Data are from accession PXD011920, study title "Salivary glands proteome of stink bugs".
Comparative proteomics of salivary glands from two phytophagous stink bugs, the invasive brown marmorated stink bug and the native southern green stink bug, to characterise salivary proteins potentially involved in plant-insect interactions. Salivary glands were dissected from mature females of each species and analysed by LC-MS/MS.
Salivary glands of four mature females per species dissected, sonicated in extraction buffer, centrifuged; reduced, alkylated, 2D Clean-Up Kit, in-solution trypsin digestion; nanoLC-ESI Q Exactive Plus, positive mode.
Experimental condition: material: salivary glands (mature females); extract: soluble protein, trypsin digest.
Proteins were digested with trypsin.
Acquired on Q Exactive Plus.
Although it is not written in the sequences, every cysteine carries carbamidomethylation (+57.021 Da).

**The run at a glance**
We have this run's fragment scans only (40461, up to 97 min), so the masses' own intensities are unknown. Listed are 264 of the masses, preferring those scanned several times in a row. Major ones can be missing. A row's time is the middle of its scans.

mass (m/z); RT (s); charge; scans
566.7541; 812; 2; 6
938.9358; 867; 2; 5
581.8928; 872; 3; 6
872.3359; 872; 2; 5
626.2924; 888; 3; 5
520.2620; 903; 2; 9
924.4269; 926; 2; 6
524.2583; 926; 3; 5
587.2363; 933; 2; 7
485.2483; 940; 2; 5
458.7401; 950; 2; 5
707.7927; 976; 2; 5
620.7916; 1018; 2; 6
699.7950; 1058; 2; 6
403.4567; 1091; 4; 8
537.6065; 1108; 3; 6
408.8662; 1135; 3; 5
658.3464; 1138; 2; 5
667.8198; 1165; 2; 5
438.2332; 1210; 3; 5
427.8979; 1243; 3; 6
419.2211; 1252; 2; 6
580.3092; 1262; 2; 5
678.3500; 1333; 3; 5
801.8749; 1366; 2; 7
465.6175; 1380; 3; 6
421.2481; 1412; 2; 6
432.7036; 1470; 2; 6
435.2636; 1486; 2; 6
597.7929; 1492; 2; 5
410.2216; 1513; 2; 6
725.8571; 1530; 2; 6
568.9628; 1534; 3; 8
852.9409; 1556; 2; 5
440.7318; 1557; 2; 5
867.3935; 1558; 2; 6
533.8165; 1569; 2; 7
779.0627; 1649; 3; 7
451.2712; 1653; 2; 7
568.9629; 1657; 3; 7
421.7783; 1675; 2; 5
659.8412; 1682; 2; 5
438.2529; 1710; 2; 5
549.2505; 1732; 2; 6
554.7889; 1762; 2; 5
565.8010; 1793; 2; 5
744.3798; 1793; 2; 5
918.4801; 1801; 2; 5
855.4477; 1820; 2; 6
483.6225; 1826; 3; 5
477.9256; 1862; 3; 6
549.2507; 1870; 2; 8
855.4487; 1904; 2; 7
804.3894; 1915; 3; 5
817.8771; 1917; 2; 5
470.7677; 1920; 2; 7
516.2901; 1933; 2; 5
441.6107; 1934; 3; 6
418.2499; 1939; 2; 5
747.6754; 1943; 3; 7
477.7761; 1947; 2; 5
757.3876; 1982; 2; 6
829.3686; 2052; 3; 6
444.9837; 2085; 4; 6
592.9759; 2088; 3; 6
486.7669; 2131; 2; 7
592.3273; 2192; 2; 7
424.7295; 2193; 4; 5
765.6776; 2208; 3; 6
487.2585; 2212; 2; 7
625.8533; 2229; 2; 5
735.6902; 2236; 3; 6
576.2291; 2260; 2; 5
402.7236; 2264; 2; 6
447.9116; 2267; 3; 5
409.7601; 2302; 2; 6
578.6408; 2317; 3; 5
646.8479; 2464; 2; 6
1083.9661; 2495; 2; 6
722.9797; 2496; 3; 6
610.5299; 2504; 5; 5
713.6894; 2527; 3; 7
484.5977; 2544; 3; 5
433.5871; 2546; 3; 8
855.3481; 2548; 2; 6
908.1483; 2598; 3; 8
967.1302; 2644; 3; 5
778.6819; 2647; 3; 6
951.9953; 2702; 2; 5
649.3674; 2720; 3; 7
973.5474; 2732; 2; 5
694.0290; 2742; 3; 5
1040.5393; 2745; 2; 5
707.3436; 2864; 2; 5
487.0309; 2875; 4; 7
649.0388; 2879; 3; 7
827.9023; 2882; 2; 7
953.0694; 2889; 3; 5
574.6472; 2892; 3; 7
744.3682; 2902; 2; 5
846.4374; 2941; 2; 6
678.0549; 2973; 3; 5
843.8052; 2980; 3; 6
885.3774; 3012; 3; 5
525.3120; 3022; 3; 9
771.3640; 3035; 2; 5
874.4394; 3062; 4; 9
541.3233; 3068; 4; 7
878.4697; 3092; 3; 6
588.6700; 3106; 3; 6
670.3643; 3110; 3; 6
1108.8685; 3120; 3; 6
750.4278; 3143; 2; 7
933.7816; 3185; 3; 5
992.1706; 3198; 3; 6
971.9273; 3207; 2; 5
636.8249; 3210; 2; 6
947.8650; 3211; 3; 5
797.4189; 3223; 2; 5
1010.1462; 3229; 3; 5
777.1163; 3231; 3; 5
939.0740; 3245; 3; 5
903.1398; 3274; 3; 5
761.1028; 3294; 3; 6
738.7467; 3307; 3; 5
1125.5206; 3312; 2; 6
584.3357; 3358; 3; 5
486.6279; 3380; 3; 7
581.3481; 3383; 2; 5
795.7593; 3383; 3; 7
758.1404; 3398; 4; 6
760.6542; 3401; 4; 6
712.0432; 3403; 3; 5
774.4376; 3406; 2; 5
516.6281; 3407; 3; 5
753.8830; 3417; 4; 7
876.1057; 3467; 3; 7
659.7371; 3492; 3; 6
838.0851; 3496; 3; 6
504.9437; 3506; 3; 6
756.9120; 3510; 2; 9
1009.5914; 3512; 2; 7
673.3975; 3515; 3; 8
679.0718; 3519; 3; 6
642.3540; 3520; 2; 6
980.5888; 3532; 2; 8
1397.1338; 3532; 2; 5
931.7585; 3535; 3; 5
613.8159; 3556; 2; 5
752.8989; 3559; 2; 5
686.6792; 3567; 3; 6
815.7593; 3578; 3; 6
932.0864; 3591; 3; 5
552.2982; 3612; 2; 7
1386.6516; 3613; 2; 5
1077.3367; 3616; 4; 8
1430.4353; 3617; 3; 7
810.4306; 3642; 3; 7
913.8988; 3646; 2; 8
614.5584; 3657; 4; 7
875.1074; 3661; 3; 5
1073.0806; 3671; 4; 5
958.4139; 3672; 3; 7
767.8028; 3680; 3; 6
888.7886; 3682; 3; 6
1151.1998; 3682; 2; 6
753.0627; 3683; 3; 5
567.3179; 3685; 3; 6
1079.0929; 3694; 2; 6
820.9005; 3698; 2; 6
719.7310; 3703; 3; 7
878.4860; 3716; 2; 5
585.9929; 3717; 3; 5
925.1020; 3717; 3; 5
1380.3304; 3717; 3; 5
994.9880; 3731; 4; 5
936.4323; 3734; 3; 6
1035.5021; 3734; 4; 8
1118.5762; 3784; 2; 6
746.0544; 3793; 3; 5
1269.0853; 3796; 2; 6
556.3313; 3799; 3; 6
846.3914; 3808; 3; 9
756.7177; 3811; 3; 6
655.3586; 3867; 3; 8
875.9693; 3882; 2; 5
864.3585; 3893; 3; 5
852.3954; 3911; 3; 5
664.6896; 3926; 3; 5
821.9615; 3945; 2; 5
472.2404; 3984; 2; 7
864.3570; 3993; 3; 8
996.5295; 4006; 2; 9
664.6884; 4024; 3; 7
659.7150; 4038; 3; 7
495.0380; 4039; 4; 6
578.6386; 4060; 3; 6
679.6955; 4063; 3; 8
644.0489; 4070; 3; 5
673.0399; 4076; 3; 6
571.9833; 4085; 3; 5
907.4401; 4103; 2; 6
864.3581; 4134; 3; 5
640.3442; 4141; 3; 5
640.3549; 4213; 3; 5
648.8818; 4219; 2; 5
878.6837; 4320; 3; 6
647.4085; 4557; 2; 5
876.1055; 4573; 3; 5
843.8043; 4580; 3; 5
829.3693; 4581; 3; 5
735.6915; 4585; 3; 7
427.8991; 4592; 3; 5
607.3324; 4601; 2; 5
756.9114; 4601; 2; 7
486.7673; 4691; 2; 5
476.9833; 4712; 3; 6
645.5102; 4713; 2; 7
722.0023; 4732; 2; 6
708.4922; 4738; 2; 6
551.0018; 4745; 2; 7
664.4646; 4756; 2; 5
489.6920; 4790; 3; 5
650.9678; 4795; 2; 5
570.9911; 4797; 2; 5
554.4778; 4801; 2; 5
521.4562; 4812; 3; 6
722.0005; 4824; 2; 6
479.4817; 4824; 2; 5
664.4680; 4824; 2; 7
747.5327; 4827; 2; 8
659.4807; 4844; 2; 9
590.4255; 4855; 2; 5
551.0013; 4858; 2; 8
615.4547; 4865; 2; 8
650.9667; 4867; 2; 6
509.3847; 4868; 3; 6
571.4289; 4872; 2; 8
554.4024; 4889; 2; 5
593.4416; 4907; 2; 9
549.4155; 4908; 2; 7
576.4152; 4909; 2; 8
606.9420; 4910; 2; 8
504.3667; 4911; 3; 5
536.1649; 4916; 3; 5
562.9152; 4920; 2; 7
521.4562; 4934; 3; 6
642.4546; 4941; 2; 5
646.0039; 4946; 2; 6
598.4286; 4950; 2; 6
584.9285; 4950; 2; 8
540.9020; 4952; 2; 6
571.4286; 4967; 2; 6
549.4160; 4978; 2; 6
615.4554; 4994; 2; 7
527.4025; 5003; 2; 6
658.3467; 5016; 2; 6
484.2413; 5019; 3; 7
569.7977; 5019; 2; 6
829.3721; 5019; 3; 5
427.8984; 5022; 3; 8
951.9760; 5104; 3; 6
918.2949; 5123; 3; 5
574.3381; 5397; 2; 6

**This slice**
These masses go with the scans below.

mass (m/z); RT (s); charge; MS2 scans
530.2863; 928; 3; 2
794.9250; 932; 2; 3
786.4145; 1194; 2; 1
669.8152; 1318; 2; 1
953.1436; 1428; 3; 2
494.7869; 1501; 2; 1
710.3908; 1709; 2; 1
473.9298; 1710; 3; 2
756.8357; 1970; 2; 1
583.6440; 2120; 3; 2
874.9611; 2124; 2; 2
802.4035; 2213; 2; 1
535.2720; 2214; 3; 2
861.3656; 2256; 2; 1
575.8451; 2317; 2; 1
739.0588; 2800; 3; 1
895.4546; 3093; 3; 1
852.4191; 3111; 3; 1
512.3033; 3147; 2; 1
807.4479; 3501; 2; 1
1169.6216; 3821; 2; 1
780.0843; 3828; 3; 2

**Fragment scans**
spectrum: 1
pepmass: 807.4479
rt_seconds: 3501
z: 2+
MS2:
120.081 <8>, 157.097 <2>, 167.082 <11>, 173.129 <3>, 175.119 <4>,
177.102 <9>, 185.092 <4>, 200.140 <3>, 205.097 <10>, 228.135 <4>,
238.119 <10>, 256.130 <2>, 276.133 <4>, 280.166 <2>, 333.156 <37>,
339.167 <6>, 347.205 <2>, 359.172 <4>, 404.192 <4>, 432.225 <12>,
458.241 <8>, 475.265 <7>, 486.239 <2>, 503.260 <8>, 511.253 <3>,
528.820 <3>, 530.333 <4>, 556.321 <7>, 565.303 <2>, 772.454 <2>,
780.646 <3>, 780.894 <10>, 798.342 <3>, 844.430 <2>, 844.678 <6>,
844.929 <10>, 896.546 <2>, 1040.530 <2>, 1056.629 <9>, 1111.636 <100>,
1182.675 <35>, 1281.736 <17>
Peak annotations:
175.119: y1+
530.333: y4+
772.454: y6+
1111.636: y9+
556.321: y9++
1182.675: y10+
1281.736: y11+
205.097: b2+
333.156: b3+
432.225: b4+
503.260: b5+
486.239: b5-NH3+
177.102: a2+
475.265: a5+
200.140: internal QV-CO
228.135: internal QV
276.133: internal FQ
120.081: Imm-F
Proposed peptide: GFQVAPLELEEILR, 98%

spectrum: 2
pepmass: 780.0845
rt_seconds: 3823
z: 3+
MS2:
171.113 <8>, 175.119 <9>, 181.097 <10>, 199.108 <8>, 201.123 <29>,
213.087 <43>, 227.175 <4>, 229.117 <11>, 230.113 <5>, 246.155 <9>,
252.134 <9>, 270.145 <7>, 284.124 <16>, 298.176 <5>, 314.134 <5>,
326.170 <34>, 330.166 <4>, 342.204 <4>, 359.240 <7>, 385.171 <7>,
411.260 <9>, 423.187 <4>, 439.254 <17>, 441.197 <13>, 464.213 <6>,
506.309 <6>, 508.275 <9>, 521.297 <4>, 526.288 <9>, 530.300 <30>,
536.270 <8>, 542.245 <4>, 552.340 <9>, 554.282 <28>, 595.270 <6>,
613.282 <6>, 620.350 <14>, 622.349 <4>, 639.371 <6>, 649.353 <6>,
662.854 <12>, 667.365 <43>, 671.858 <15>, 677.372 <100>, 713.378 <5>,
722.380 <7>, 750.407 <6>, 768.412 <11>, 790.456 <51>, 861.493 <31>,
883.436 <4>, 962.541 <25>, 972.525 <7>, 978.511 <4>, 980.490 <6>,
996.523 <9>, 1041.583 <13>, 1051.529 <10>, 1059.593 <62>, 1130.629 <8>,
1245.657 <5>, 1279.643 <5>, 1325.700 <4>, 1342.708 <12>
Peak annotations:
175.119: y1+
246.155: y2+
359.240: y3+
506.309: y4+
620.350: y5+
677.372: y6+
790.456: y7+
861.493: y8+
962.541: y9+
1059.593: y10+
530.300: y10++
1130.629: y11+
1245.657: y12+
1342.708: y13+
671.858: y13++
722.380: y14++
229.117: b2+
326.170: b3+
441.197: b4+
554.282: b5+
667.365: b6+
996.523: b9+
1279.643: b12+
1041.583: y10-H2O+
521.297: y10-H2O++
662.854: y13-H2O++
713.378: y14-H2O++
423.187: b4-H2O+
536.270: b5-H2O+
649.353: b6-H2O+
978.511: b9-H2O+
201.123: a2+
298.176: a3+
526.288: a5+
639.371: a6+
171.113: internal LG
181.097: internal TP-H2O
199.108: internal TP
213.087: internal PD
227.175: internal LI
252.134: internal APT-H2O
270.145: internal APT
284.124: internal PDA
314.134: internal DTP
330.166: internal LDT
342.204: internal DLI
385.171: internal TPDA
439.254: internal LPDL
552.340: internal PDLIL
Proposed peptide: DLPDLILDTPDAPTALGNFLAR, 99%

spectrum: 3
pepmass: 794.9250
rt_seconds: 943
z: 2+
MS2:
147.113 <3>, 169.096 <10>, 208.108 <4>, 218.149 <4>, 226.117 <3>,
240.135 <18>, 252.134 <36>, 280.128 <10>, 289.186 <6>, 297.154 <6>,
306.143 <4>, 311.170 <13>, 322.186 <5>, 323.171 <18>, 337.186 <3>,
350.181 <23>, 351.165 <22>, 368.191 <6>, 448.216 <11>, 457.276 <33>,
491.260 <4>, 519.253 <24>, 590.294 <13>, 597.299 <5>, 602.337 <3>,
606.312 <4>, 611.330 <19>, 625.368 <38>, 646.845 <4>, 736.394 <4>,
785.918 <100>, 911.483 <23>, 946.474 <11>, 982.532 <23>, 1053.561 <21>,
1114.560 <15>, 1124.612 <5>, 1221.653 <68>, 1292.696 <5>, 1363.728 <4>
Peak annotations:
147.113: y1+
457.276: y5+
625.368: y7+
911.483: y10+
982.532: y11+
1053.561: y12+
1124.612: y13+
1221.653: y14+
611.330: y14++
1292.696: y15+
646.845: y15++
1363.728: y16+
226.117: b2+
297.154: b3+
368.191: b4+
736.394: y8-NH3+
602.337: y14-H2O++
208.108: b2-H2O+
280.128: b3-NH3+
350.181: b4-H2O+
351.165: b4-NH3+
448.216: b5-NH3+
519.253: b6-NH3+
590.294: b7-NH3+
946.474: b11-H2O+
1114.560: b13-H2O+
785.918: precursor-H2O++
169.096: internal PA
240.135: internal PAA
311.170: internal AAPA
337.186: internal PAAP
Proposed peptide: QPAAPAAAGTQPAAAAPK, 99%

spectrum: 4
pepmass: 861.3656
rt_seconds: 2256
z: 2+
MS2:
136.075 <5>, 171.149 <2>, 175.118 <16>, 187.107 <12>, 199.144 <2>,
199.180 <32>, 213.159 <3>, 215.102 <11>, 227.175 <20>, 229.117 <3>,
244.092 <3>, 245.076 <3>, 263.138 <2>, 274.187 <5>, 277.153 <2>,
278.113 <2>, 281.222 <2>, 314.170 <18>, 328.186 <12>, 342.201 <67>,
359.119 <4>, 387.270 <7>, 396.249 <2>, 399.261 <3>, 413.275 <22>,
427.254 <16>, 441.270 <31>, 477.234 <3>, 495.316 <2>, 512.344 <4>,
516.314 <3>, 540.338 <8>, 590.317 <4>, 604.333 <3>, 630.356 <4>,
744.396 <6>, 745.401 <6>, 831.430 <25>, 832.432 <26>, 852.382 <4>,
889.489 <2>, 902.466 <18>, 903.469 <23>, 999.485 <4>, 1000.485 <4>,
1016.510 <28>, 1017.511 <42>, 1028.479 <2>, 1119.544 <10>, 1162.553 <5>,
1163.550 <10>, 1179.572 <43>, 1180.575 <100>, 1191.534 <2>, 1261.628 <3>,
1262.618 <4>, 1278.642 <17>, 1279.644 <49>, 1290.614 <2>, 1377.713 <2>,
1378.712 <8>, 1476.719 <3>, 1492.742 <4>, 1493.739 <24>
Peak annotations:
852.382: y6+
1119.544: y9+
245.076: b2+
359.119: b3+
277.153: y2-NH3+
Proposed peptide: DENEDPGLWEENFK, 90%

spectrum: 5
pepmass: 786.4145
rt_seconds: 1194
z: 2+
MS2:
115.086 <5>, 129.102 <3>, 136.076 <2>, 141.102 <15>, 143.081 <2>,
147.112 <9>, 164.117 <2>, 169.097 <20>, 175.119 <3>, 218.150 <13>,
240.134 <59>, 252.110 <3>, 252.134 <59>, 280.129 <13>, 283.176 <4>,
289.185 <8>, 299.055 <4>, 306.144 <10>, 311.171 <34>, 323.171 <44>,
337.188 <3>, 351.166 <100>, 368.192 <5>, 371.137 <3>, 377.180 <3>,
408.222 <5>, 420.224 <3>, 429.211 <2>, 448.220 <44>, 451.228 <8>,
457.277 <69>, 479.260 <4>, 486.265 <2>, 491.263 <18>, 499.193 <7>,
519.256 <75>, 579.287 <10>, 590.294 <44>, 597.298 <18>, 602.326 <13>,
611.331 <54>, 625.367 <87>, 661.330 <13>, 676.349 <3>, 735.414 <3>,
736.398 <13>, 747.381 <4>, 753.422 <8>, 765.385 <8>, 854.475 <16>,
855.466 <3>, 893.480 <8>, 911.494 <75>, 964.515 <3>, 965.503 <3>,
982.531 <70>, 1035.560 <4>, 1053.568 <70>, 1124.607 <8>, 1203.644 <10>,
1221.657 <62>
Relative to scan 3, this peptide measures about 17.02 Da lighter. Recurring here: that scan's y5+, y7+, y10+, y11+, y12+, y13+, y14+ and y14++. Shifted by that mass: that scan's b3+ to 280.129, b4+ to 351.166.
Peak annotations:
147.112: y1+
457.277: y5+
625.367: y7+
753.422: y8+
854.475: y9+
911.494: y10+
982.531: y11+
1053.568: y12+
1124.607: y13+
1221.657: y14+
611.331: y14++
280.129: b3+
351.166: b4+
448.220: b5+
519.256: b6+
590.294: b7+
661.330: b8+
129.102: y1-H2O+
736.398: y8-NH3+
893.480: y10-H2O+
964.515: y11-H2O+
965.503: y11-NH3+
1035.560: y12-H2O+
1203.644: y14-H2O+
602.326: y14-H2O++
252.134: a3+
323.171: a4+
420.224: a5+
491.263: a6+
115.086: internal AA-CO
141.102: internal PA-CO
143.081: internal AA
169.097: internal PA
240.134: internal PAA
311.171: internal AAPA
337.188: internal PAAP
368.192: internal QPAA
408.222: internal PAAPA
479.260: internal PAAPAA
Proposed peptide: (pyro)-QPAAPAAAGTQPAAAAPK, 98%

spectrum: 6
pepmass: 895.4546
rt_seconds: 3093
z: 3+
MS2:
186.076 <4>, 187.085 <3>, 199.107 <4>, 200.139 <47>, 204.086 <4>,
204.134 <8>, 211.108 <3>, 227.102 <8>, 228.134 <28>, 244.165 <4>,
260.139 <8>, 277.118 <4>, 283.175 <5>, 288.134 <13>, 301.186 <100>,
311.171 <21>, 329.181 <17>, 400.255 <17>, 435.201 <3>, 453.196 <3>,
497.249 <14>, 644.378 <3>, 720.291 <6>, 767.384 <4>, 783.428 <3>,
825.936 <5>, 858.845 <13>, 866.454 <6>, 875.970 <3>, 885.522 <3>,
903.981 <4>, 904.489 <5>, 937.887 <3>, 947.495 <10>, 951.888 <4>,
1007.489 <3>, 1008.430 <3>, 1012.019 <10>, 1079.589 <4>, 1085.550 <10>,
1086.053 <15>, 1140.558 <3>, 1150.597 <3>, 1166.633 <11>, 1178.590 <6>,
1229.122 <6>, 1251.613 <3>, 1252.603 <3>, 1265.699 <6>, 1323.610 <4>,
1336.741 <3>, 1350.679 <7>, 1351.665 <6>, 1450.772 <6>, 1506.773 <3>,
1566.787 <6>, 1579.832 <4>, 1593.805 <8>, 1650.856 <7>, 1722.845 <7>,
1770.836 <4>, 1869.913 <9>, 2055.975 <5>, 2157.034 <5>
Peak annotations:
204.134: y2+
301.186: y3+
400.255: y4+
644.378: y6+
885.522: y8+
1079.589: y10+
1166.633: y11+
1265.699: y12+
1336.741: y13+
1450.772: y14+
1579.832: y15+
1650.856: y16+
825.936: y16++
903.981: y18++
947.495: y19++
1012.019: y20++
1085.550: y21++
1178.590: y22++
1229.122: y23++
228.134: b2+
329.181: b3+
283.175: y3-H2O+
866.454: y17-H2O++
211.108: b2-NH3+
311.171: b3-H2O+
497.249: b4-H2O+
200.139: a2+
260.139: internal TW-CO
277.118: internal FE
288.134: internal TW
435.201: internal TWF
904.489: y18++ M+1
1086.053: y21++ M+1
Proposed peptide: NITWFESGVAENAVSGHIQMIVPGK, 99%

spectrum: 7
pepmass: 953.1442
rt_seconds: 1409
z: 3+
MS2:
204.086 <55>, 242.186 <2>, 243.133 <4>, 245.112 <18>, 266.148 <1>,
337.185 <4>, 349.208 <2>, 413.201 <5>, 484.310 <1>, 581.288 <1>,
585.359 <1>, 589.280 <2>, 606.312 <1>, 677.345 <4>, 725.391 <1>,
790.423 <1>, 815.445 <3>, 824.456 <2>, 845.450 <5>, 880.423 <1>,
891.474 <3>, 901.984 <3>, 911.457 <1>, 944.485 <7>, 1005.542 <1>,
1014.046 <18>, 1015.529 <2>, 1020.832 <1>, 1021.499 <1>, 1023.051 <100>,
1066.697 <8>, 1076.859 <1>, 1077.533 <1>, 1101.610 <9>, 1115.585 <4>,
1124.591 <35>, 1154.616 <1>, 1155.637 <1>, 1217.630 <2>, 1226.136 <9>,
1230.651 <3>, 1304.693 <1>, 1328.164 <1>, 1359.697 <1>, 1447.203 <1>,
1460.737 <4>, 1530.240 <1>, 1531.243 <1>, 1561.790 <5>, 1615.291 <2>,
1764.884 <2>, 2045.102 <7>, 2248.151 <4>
Peak annotations: -
Proposed peptide: no peptide assigned

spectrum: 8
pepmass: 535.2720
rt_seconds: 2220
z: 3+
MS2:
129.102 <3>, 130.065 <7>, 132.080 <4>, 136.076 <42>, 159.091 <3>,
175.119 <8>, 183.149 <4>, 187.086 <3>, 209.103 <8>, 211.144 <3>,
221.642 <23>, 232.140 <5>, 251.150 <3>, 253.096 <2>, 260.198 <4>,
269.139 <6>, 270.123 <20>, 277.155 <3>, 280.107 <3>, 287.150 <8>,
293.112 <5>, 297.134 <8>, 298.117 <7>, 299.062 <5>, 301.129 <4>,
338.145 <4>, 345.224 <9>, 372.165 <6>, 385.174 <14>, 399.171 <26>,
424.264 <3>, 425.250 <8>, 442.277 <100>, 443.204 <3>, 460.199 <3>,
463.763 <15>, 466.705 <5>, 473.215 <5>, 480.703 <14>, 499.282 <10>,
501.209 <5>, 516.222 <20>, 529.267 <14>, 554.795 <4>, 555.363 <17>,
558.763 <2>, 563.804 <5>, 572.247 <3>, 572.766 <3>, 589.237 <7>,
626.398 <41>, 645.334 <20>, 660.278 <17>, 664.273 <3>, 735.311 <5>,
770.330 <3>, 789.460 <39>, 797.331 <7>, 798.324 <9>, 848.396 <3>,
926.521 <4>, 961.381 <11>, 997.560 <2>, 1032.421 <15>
Peak annotations:
175.119: y1+
232.140: y2+
345.224: y3+
442.277: y4+
221.642: y4++
555.363: y5+
626.398: y6+
789.460: y7+
926.521: y8+
463.763: y8++
997.560: y9+
499.282: y9++
563.804: y10++
645.334: y11++
424.264: y4-H2O+
425.250: y4-NH3+
554.795: y10-H2O++
297.134: b2-H2O+
298.117: b2-NH3+
460.199: b3-H2O+
589.237: b4-H2O+
660.278: b5-H2O+
797.331: b6-H2O+
798.324: b6-NH3+
399.171: b6-H2O++
961.381: b7-NH3+
480.703: b7-H2O++
1032.421: b8-NH3+
516.222: b8-H2O++
572.766: b9-H2O++
287.150: a2+
529.267: precursor-H2O+++
183.149: internal LP-CO
209.103: internal AH
211.144: internal LP
293.112: internal YE
301.129: internal HY
338.145: internal EAH
372.165: internal AHY
443.204: internal AHYA
501.209: internal YEAH
136.076: Imm-Y
159.091: Imm-W
Proposed peptide: QWYEAHYALPLGR, 99%

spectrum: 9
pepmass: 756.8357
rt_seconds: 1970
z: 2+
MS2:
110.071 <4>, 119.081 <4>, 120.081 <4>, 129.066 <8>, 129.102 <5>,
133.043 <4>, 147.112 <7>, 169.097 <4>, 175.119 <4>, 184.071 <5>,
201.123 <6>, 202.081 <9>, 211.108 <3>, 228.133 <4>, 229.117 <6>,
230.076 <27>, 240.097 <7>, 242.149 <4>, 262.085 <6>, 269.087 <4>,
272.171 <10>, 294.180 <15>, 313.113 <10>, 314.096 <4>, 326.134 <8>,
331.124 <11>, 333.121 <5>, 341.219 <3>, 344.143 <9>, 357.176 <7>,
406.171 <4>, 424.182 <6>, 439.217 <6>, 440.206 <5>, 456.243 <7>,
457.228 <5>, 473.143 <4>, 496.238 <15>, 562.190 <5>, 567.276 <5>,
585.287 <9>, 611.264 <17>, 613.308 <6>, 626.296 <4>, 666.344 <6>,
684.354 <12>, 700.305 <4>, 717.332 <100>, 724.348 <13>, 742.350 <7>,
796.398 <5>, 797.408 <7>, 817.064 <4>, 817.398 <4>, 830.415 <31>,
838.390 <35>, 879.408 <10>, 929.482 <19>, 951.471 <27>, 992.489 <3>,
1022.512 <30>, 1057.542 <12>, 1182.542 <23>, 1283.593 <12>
Peak annotations:
147.112: y1+
294.180: y2+
496.238: y4+
611.264: y5+
724.348: y6+
838.390: y7+
951.471: y8+
1022.512: y9+
1182.542: y10+
1283.593: y11+
230.076: b2+
331.124: b3+
562.190: b5+
129.102: y1-H2O+
313.113: b3-H2O+
314.096: b3-NH3+
473.143: b4-H2O+
202.081: a2+
201.123: internal LD-CO
228.133: internal LN
229.117: internal LD
262.085: internal TC
333.121: internal TCA
341.219: internal LNL
456.243: internal LNLD
120.081: Imm-F
133.043: Imm-C(cam)
Proposed peptide: NDTCALNLDSDFK, 99%

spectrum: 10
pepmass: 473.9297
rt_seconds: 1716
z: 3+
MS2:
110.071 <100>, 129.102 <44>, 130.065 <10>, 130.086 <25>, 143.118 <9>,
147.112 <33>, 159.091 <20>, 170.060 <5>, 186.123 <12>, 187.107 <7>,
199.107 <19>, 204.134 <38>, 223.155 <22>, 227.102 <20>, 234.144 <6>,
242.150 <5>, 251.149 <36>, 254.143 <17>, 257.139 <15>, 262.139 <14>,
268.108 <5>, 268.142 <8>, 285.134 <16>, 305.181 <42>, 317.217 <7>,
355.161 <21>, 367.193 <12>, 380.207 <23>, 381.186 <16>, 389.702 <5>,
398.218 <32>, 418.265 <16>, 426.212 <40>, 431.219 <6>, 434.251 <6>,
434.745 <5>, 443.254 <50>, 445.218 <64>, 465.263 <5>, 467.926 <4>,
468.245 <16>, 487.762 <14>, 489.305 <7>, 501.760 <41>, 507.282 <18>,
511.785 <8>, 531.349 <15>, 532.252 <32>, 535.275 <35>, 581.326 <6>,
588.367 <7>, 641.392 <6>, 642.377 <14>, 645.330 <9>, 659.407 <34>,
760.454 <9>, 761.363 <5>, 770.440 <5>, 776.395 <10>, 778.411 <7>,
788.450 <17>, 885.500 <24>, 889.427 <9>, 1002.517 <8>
Peak annotations:
147.112: y1+
204.134: y2+
305.181: y3+
418.265: y4+
531.349: y5+
659.407: y6+
788.450: y7+
885.500: y8+
443.254: y8++
511.785: y9++
251.149: b2+
398.218: b3+
535.275: b4+
268.142: b4++
381.186: b6++
889.427: b7+
445.218: b7++
1002.517: b8+
501.760: b8++
129.102: y1-H2O+
130.086: y1-NH3+
186.123: y2-H2O+
187.107: y2-NH3+
641.392: y6-H2O+
642.377: y6-NH3+
770.440: y7-H2O+
434.251: y8-H2O++
434.745: y8-NH3++
380.207: b3-H2O+
223.155: a2+
507.282: a4+
467.926: precursor-H2O+++
199.107: internal PE-CO
227.102: internal PE
242.150: internal QL
257.139: internal FH-CO
285.134: internal FH
355.161: internal PEQ
468.245: internal PEQL
581.326: internal PEQLI
110.071: Imm-H
Proposed peptide: HLFHPEQLITGK, 99%

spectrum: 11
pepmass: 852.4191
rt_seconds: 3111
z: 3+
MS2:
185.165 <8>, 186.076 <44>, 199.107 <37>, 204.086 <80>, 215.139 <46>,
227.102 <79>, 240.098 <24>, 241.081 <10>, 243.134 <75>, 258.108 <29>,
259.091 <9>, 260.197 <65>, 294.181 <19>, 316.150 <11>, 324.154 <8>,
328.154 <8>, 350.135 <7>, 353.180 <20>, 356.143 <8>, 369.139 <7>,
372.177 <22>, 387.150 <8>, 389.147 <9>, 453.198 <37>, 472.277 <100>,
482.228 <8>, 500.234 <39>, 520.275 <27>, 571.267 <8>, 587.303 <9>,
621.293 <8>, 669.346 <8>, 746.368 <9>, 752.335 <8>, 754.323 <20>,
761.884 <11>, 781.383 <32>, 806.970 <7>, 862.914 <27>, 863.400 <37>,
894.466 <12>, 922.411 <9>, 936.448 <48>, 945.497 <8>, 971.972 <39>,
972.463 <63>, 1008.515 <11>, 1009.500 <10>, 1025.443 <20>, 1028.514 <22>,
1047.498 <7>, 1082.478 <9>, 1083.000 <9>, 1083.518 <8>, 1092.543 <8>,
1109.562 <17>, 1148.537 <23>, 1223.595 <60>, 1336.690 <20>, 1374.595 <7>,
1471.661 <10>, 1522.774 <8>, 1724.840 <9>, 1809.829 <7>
Peak annotations:
260.197: y2+
472.277: y4+
587.303: y5+
781.383: y7+
894.466: y8+
1008.515: y9+
1109.562: y10+
1223.595: y11+
1336.690: y12+
1522.774: y13+
761.884: y13++
1724.840: y15+
862.914: y15++
936.448: y16++
971.972: y17++
1028.514: y18++
1092.543: y19++
243.134: b2+
372.177: b3+
500.234: b4+
1148.537: b20++
1083.518: y19-H2O++
482.228: b4-H2O+
215.139: a2+
240.098: internal EQ-H2O
241.081: internal EE-H2O
258.108: internal EQ
259.091: internal EE
350.135: internal FSD
369.139: internal EEQ-H2O
387.150: internal EEQ
389.147: internal SDW
Proposed peptide: LEEQLAFSDWINTNLGHDPDLK, 99%

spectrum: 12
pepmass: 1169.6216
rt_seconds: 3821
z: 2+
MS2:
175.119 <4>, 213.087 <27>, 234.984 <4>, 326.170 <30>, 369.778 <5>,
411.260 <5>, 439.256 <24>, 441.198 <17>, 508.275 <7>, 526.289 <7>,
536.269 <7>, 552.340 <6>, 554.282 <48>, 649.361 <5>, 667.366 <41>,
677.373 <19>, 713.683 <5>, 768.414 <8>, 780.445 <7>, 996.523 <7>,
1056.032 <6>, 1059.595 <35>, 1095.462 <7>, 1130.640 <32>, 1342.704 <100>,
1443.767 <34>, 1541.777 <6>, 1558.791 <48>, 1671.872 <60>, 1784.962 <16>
The same neutral mass as scan 2, in a different charge state and at about the same time. Recurring here: that scan's b5+, b6+, b9+, y1+, y6+, y10+, y11+ and y13+.
Peak annotations:
175.119: y1+
677.373: y6+
1059.595: y10+
1130.640: y11+
1342.704: y13+
1443.767: y14+
1558.791: y15+
1671.872: y16+
1784.962: y17+
326.170: b3+
441.198: b4+
554.282: b5+
667.366: b6+
780.445: b7+
996.523: b9+
536.269: b5-H2O+
649.361: b6-H2O+
526.289: a5+
213.087: internal PD
439.256: internal LPDL
552.340: internal PDLIL
Proposed peptide: DLPDLILDTPDAPTALGNFLAR, 95%

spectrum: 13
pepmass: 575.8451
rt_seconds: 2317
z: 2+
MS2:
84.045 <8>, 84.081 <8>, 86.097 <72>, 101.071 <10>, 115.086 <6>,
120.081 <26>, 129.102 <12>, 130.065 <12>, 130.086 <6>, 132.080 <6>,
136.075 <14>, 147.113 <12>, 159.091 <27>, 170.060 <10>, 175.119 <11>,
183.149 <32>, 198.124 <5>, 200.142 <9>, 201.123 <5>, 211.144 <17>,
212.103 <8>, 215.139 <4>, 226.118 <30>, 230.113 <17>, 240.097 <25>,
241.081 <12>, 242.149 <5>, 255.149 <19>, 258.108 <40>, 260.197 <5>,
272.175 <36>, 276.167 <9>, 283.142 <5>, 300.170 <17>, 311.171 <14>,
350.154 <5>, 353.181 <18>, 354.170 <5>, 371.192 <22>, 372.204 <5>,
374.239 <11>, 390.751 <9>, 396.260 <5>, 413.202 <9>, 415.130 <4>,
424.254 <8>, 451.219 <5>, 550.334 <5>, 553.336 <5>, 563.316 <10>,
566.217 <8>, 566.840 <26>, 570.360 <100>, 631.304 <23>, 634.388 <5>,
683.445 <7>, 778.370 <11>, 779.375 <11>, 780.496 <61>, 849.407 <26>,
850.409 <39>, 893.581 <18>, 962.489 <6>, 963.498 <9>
Peak annotations:
147.113: y1+
260.197: y2+
374.239: y3+
570.360: y5+
683.445: y6+
780.496: y7+
390.751: y7++
893.581: y8+
258.108: b2+
371.192: b3+
129.102: y1-H2O+
130.086: y1-NH3+
553.336: y5-NH3+
240.097: b2-H2O+
241.081: b2-NH3+
353.181: b3-H2O+
451.219: b4-NH3+
563.316: b5-H2O+
101.071: a1+
230.113: a2+
566.840: precursor-H2O++
183.149: internal LP-CO
211.144: internal LP
311.171: internal PVN
424.254: internal IPVN
634.388: internal PIPVNL
84.045: Imm-E-H2O
84.081: Imm-K-NH3
86.097: Imm-L/I
Proposed peptide: QELPIPVNLK, 99%
Probable second peptide in the scan: WLAFPEETR/2 at m/z 574.79, with y1+ 175.119, y2+ 276.167, b2+ 300.170, y5+ 631.304, y6+ 778.370, y7+ 849.407, y8+ 962.489

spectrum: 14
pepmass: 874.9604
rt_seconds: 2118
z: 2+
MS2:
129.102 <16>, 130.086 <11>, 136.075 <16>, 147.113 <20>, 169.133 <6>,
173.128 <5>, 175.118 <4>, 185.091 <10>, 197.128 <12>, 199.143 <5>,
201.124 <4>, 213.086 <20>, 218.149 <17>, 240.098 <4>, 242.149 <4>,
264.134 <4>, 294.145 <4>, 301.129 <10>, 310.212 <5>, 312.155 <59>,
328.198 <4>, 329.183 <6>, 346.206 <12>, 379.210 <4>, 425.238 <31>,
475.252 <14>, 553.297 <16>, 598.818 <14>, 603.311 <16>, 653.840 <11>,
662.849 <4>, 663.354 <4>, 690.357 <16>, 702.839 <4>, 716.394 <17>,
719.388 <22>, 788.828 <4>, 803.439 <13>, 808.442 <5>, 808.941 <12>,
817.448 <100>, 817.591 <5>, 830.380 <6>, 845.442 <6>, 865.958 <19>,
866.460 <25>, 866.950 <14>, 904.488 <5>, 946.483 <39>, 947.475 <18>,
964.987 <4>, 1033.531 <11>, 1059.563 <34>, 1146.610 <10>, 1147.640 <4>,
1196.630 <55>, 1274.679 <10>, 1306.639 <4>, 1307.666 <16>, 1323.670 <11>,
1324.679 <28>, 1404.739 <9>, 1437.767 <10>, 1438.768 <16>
Peak annotations:
147.113: y1+
218.149: y2+
346.206: y3+
475.252: y4+
603.311: y5+
716.394: y6+
845.442: y7+
946.483: y8+
1059.563: y9+
1196.630: y10+
598.818: y10++
1324.679: y11+
662.849: y11++
1437.767: y12+
719.388: y12++
817.448: y14++
213.086: b2+
312.155: b3+
425.238: b4+
553.297: b5+
690.357: b6+
803.439: b7+
904.488: b8+
1033.531: b9+
1146.610: b10+
1274.679: b11+
129.102: y1-H2O+
130.086: y1-NH3+
201.124: y2-NH3+
328.198: y3-H2O+
329.183: y3-NH3+
1307.666: y11-NH3+
653.840: y11-H2O++
808.442: y14-H2O++
808.941: y14-NH3++
294.145: b3-H2O+
185.091: a2+
865.958: precursor-H2O++
866.460: precursor-NH3++
169.133: internal PV-CO
197.128: internal PV
242.149: internal LQ
310.212: internal PVL
379.210: internal LQH
663.354: y11++ M+1
1438.768: y12+ M+1
Proposed peptide: DPVLQHLTELQEQAK, 99%

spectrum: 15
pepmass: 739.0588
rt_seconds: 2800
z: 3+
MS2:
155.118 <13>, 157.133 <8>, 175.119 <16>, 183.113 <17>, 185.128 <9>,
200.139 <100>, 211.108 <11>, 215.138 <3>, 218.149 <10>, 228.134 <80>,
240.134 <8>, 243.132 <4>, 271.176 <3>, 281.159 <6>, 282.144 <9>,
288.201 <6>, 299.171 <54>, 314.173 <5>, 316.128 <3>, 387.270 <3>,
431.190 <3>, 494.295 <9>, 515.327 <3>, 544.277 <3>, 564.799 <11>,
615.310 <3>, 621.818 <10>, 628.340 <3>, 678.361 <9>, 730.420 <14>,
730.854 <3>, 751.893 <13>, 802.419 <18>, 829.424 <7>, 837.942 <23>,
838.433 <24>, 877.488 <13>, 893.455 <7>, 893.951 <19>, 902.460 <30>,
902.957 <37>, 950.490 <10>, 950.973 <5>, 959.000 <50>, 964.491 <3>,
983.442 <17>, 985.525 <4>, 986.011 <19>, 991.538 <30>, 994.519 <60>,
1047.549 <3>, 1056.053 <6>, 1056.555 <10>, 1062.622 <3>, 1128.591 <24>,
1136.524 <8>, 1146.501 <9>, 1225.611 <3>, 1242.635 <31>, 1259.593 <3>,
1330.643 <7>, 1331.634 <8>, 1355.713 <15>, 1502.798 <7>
Peak annotations:
175.119: y1+
288.201: y2+
387.270: y3+
515.327: y4+
730.420: y6+
877.488: y7+
991.538: y8+
1128.591: y9+
564.799: y9++
1242.635: y10+
621.818: y10++
1355.713: y11+
678.361: y11++
1502.798: y12+
751.893: y12++
802.419: y13++
837.942: y14++
902.460: y15++
959.000: y16++
994.519: y17++
228.134: b2+
299.171: b3+
964.491: b17++
1225.611: y10-NH3+
829.424: y14-NH3++
893.455: y15-H2O++
893.951: y15-NH3++
950.490: y16-NH3++
985.525: y17-H2O++
986.011: y17-NH3++
211.108: b2-NH3+
281.159: b3-H2O+
282.144: b3-NH3+
200.139: a2+
271.176: a3+
157.133: internal LA-CO
185.128: internal LA
215.138: internal LE-CO
243.132: internal LE
314.173: internal ALE
902.957: y15++ M+1
Proposed peptide: NLALEATFINHNFSQQVLR, 99%

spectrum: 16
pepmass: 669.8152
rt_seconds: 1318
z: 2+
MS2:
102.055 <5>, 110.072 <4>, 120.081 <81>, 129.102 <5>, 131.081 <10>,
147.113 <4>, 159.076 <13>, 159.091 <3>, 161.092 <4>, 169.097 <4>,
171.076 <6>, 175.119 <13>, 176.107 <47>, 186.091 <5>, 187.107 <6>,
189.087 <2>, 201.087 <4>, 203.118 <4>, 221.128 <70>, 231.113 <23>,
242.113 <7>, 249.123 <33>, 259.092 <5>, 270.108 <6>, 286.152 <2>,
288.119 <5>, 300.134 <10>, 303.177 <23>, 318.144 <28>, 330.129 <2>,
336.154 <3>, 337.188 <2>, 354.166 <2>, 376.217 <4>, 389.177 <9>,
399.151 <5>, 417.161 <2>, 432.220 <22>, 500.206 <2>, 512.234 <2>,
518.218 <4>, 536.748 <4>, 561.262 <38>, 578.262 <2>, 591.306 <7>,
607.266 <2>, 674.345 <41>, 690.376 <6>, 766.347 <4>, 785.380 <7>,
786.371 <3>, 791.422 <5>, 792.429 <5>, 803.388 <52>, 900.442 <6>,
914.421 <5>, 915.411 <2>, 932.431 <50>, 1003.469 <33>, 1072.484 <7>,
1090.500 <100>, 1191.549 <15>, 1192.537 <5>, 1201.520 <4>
Peak annotations:
175.119: y1+
303.177: y2+
432.220: y3+
561.262: y4+
674.345: y5+
803.388: y6+
932.431: y7+
1003.469: y8+
1090.500: y9+
1191.549: y10+
249.123: b2+
336.154: b3+
286.152: y2-NH3+
785.380: y6-H2O+
914.421: y7-H2O+
915.411: y7-NH3+
1072.484: y9-H2O+
536.748: y9-H2O++
231.113: b2-H2O+
318.144: b3-H2O+
389.177: b4-H2O+
221.128: a2+
131.081: internal SA-CO
159.076: internal SA
161.092: internal TS-CO
171.076: internal TS-H2O
189.087: internal TS
201.087: internal AE
259.092: internal EE
270.108: internal SAE-H2O
288.119: internal SAE
330.129: internal AEE
417.161: internal SAEE
102.055: Imm-E
120.081: Imm-F
Proposed peptide: FTSAEELEEQR, 99%
Probable second peptide in the scan: GGQGHSELGENFTVSQTQK/3 at m/z 668.65, with y1+ 147.113, y3+ 376.217, y5+ 591.306, y6+ 690.376, b8+ 766.347, y7+ 791.422

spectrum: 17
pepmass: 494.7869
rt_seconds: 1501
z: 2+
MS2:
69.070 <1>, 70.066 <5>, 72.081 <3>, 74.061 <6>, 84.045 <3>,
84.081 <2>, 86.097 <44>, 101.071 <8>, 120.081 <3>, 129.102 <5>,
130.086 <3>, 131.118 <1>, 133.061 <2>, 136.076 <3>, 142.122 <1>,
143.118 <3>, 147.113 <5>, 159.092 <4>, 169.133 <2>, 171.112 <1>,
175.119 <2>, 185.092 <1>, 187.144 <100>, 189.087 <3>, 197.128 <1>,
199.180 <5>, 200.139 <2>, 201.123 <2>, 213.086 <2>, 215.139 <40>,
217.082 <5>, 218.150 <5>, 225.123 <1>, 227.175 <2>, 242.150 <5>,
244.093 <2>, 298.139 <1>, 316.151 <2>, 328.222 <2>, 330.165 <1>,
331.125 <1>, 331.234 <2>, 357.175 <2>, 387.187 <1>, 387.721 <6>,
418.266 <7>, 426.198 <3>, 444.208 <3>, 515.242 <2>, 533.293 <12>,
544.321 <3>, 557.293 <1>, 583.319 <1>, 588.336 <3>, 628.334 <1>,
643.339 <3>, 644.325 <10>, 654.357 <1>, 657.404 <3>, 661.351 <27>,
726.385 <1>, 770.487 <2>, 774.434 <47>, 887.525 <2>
Peak annotations:
147.113: y1+
218.150: y2+
331.234: y3+
418.266: y4+
533.293: y5+
661.351: y6+
774.434: y7+
387.721: y7++
887.525: y8+
215.139: b2+
328.222: b3+
129.102: y1-H2O+
130.086: y1-NH3+
200.139: y2-H2O+
201.123: y2-NH3+
643.339: y6-H2O+
644.325: y6-NH3+
197.128: b2-H2O+
74.061: a1+
187.144: a2+
199.180: internal LI-CO
227.175: internal LI
242.150: internal IQ
244.093: internal QD
298.139: internal DSL-H2O
316.151: internal DSL
331.125: internal QDS
357.175: internal IQD
387.187: internal DSLA
444.208: internal IQDS
84.045: Imm-Q-NH3
84.081: Imm-K-NH3
86.097: Imm-L/I
101.071: Imm-Q
Proposed peptide: TLIQDSLAK, 99%

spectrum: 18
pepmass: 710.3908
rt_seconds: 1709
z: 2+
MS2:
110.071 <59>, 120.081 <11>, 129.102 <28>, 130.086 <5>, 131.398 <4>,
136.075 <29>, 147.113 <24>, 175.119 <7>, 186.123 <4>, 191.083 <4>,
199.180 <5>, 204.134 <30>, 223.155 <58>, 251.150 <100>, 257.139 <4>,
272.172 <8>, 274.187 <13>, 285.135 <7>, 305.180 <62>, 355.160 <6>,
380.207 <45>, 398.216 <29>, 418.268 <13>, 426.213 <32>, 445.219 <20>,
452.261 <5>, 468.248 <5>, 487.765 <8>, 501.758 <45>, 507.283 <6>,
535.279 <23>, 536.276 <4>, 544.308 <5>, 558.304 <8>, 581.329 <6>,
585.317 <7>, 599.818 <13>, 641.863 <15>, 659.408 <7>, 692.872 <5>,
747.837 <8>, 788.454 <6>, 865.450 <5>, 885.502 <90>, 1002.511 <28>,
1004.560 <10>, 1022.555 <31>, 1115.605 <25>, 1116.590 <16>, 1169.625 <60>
Same neutral mass as scan 10, at another charge and at about the same time. Shared peaks include that scan's b8++, y1+, y2+, y3+, y4+, y6+, y7+ and y8+.
Peak annotations:
147.113: y1+
204.134: y2+
305.180: y3+
418.268: y4+
659.408: y6+
788.454: y7+
885.502: y8+
1022.555: y9+
1169.625: y10+
585.317: y10++
641.863: y11++
251.150: b2+
398.216: b3+
535.279: b4+
445.219: b7++
1002.511: b8+
501.758: b8++
1115.605: b9+
558.304: b9++
129.102: y1-H2O+
130.086: y1-NH3+
186.123: y2-H2O+
1004.560: y9-H2O+
380.207: b3-H2O+
599.818: b10-H2O++
223.155: a2+
507.283: a4+
257.139: internal FH-CO
285.135: internal FH
355.160: internal PEQ
581.329: internal PEQLI
110.071: Imm-H
120.081: Imm-F
Proposed peptide: HLFHPEQLITGK, 99%

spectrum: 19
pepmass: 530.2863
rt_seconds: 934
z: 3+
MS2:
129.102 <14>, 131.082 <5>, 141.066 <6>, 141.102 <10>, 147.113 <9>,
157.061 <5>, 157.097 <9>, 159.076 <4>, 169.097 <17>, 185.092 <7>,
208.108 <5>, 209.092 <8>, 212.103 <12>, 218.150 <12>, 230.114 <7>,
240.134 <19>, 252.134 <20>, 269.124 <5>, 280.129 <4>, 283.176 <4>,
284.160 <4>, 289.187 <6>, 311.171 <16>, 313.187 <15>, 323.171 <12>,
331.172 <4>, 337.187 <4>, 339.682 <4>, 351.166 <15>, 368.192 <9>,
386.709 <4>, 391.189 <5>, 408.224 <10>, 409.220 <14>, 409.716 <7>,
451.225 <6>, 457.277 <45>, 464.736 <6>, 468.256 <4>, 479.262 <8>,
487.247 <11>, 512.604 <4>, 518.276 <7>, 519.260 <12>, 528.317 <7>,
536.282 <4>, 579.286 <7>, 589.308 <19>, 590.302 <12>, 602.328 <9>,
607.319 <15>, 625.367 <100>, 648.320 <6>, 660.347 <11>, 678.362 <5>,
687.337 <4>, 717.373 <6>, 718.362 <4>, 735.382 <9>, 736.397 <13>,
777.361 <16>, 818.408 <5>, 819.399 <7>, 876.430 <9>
Same neutral mass as scan 3, at another charge and at about the same time. Shared peaks include scan 3's b4+, y1+, y5+ and y7+.
Peak annotations:
147.113: y1+
457.277: y5+
528.317: y6+
625.367: y7+
313.187: y7++
368.192: b4+
536.282: b6+
607.319: b7+
678.362: b8+
735.382: b9+
129.102: y1-H2O+
736.397: y8-NH3+
602.328: y14-H2O++
208.108: b2-H2O+
209.092: b2-NH3+
280.129: b3-NH3+
351.166: b4-NH3+
518.276: b6-H2O+
519.260: b6-NH3+
589.308: b7-H2O+
590.302: b7-NH3+
660.347: b8-H2O+
717.373: b9-H2O+
718.362: b9-NH3+
818.408: b10-H2O+
819.399: b10-NH3+
131.082: internal GT-CO
141.066: internal GT-H2O
141.102: internal PA-CO
159.076: internal GT
169.097: internal PA
212.103: internal TQ-H2O
230.114: internal TQ
240.134: internal PAA
311.171: internal AAPA
337.187: internal PAAP
408.224: internal PAAPA
479.262: internal PAAPAA
Proposed peptide: QPAAPAAAGTQPAAAAPK, 99%

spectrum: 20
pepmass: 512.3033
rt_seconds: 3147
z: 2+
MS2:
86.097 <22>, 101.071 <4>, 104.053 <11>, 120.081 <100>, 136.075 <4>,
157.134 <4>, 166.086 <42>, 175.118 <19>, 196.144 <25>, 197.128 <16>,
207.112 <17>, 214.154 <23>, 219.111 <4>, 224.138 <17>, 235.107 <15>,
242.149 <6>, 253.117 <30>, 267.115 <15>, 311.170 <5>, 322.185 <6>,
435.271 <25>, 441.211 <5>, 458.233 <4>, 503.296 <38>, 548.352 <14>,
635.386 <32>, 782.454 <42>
Peak annotations:
175.118: y1+
322.185: y2+
435.271: y3+
548.352: y4+
635.386: y5+
782.454: y6+
242.149: b2+
224.138: b2-H2O+
101.071: a1+
214.154: a2+
503.296: precursor-H2O++
207.112: internal FS-CO
235.107: internal FS
86.097: Imm-L/I
120.081: Imm-F
Proposed peptide: QLFSILFR, 99%

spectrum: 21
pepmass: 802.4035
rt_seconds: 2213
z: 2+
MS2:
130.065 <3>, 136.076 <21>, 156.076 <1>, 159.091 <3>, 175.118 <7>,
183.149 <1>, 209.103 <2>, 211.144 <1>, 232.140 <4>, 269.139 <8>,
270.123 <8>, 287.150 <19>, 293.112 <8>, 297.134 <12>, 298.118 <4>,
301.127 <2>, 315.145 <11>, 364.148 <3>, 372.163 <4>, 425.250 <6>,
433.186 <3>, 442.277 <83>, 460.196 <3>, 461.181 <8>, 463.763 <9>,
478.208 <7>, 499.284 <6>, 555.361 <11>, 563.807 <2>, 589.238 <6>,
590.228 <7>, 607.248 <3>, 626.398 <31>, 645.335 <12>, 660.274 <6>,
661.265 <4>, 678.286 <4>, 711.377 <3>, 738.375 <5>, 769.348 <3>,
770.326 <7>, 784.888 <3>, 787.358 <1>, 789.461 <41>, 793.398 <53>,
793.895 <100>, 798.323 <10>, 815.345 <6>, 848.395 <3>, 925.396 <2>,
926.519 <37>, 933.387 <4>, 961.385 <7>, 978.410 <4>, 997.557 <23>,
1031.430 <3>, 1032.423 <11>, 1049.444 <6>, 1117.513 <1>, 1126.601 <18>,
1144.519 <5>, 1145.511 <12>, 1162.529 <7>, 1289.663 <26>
Same neutral mass as scan 8, in a different charge state and at about the same time. The peaks in common include scan 8's y6+, y7+, y8+, y8++, y9+, y9++, y10++ and y11++.
Peak annotations:
175.118: y1+
232.140: y2+
442.277: y4+
555.361: y5+
626.398: y6+
789.461: y7+
926.519: y8+
463.763: y8++
997.557: y9+
499.284: y9++
1126.601: y10+
563.807: y10++
1289.663: y11+
645.335: y11++
738.375: y12++
315.145: b2+
478.208: b3+
607.248: b4+
678.286: b5+
815.345: b6+
978.410: b7+
1049.444: b8+
1162.529: b9+
425.250: y4-NH3+
297.134: b2-H2O+
298.118: b2-NH3+
460.196: b3-H2O+
461.181: b3-NH3+
589.238: b4-H2O+
590.228: b4-NH3+
660.274: b5-H2O+
661.265: b5-NH3+
798.323: b6-NH3+
961.385: b7-NH3+
1031.430: b8-H2O+
1032.423: b8-NH3+
1144.519: b9-H2O+
1145.511: b9-NH3+
287.150: a2+
793.398: precursor-H2O++
793.895: precursor-NH3++
183.149: internal LP-CO
209.103: internal AH
211.144: internal LP
293.112: internal YE
301.127: internal HY
364.148: internal YEA
136.076: Imm-Y
159.091: Imm-W
Proposed peptide: QWYEAHYALPLGR, 99%

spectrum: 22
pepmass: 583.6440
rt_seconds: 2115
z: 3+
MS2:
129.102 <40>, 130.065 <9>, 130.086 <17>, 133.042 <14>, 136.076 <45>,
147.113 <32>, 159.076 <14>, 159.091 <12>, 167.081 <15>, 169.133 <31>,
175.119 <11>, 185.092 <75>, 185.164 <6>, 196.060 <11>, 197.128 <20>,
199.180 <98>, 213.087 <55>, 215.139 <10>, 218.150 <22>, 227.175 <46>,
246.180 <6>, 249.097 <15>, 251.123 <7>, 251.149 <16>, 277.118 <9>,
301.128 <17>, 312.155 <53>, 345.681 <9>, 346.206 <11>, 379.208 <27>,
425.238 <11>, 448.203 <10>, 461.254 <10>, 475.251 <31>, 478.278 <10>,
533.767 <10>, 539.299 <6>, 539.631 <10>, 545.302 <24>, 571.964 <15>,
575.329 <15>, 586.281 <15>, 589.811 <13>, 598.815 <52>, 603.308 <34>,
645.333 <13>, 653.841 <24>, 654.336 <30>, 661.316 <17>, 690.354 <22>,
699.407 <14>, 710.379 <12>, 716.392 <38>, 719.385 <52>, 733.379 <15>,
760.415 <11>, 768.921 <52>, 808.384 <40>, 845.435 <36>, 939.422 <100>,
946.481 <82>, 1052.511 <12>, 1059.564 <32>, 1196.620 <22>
Same neutral mass as scan 14, in a different charge state and at about the same time. Shared peaks include that scan's y5+, y6+, y7+, y8+, y9+, y10+, y10++ and y12++.
Peak annotations:
147.113: y1+
218.150: y2+
346.206: y3+
475.251: y4+
603.308: y5+
716.392: y6+
845.435: y7+
946.481: y8+
1059.564: y9+
1196.620: y10+
598.815: y10++
719.385: y12++
768.921: y13++
545.302: y14+++
213.087: b2+
312.155: b3+
425.238: b4+
690.354: b6+
345.681: b6++
129.102: y1-H2O+
130.086: y1-NH3+
586.281: y5-NH3+
589.811: y10-H2O++
653.841: y11-H2O++
654.336: y11-NH3++
710.379: y12-H2O++
185.092: a2+
169.133: internal PV-CO
197.128: internal PV
215.139: internal LT
251.149: internal HL
379.208: internal LQH
478.278: internal VLQH
575.329: internal PVLQH
Proposed peptide: DPVLQHLTELQEQAK, 99%

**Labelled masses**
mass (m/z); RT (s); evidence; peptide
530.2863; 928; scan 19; QPAAPAAAGTQPAAAAPK
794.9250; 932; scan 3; QPAAPAAAGTQPAAAAPK
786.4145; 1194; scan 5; (pyro)-QPAAPAAAGTQPAAAAPK
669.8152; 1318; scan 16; FTSAEELEEQR
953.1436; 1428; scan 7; unknown
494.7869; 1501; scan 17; TLIQDSLAK
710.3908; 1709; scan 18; HLFHPEQLITGK
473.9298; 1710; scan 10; HLFHPEQLITGK
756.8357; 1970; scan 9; NDTCALNLDSDFK
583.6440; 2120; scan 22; DPVLQHLTELQEQAK
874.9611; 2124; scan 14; DPVLQHLTELQEQAK
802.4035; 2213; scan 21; QWYEAHYALPLGR
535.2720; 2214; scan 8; QWYEAHYALPLGR
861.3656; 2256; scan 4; DENEDPGLWEENFK
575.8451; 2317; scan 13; QELPIPVNLK
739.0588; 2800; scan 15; NLALEATFINHNFSQQVLR
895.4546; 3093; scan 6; NITWFESGVAENAVSGHIQMIVPGK
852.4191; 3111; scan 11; LEEQLAFSDWINTNLGHDPDLK
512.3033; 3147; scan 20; QLFSILFR
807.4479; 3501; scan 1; GFQVAPLELEEILR
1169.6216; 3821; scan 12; DLPDLILDTPDAPTALGNFLAR
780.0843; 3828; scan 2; DLPDLILDTPDAPTALGNFLAR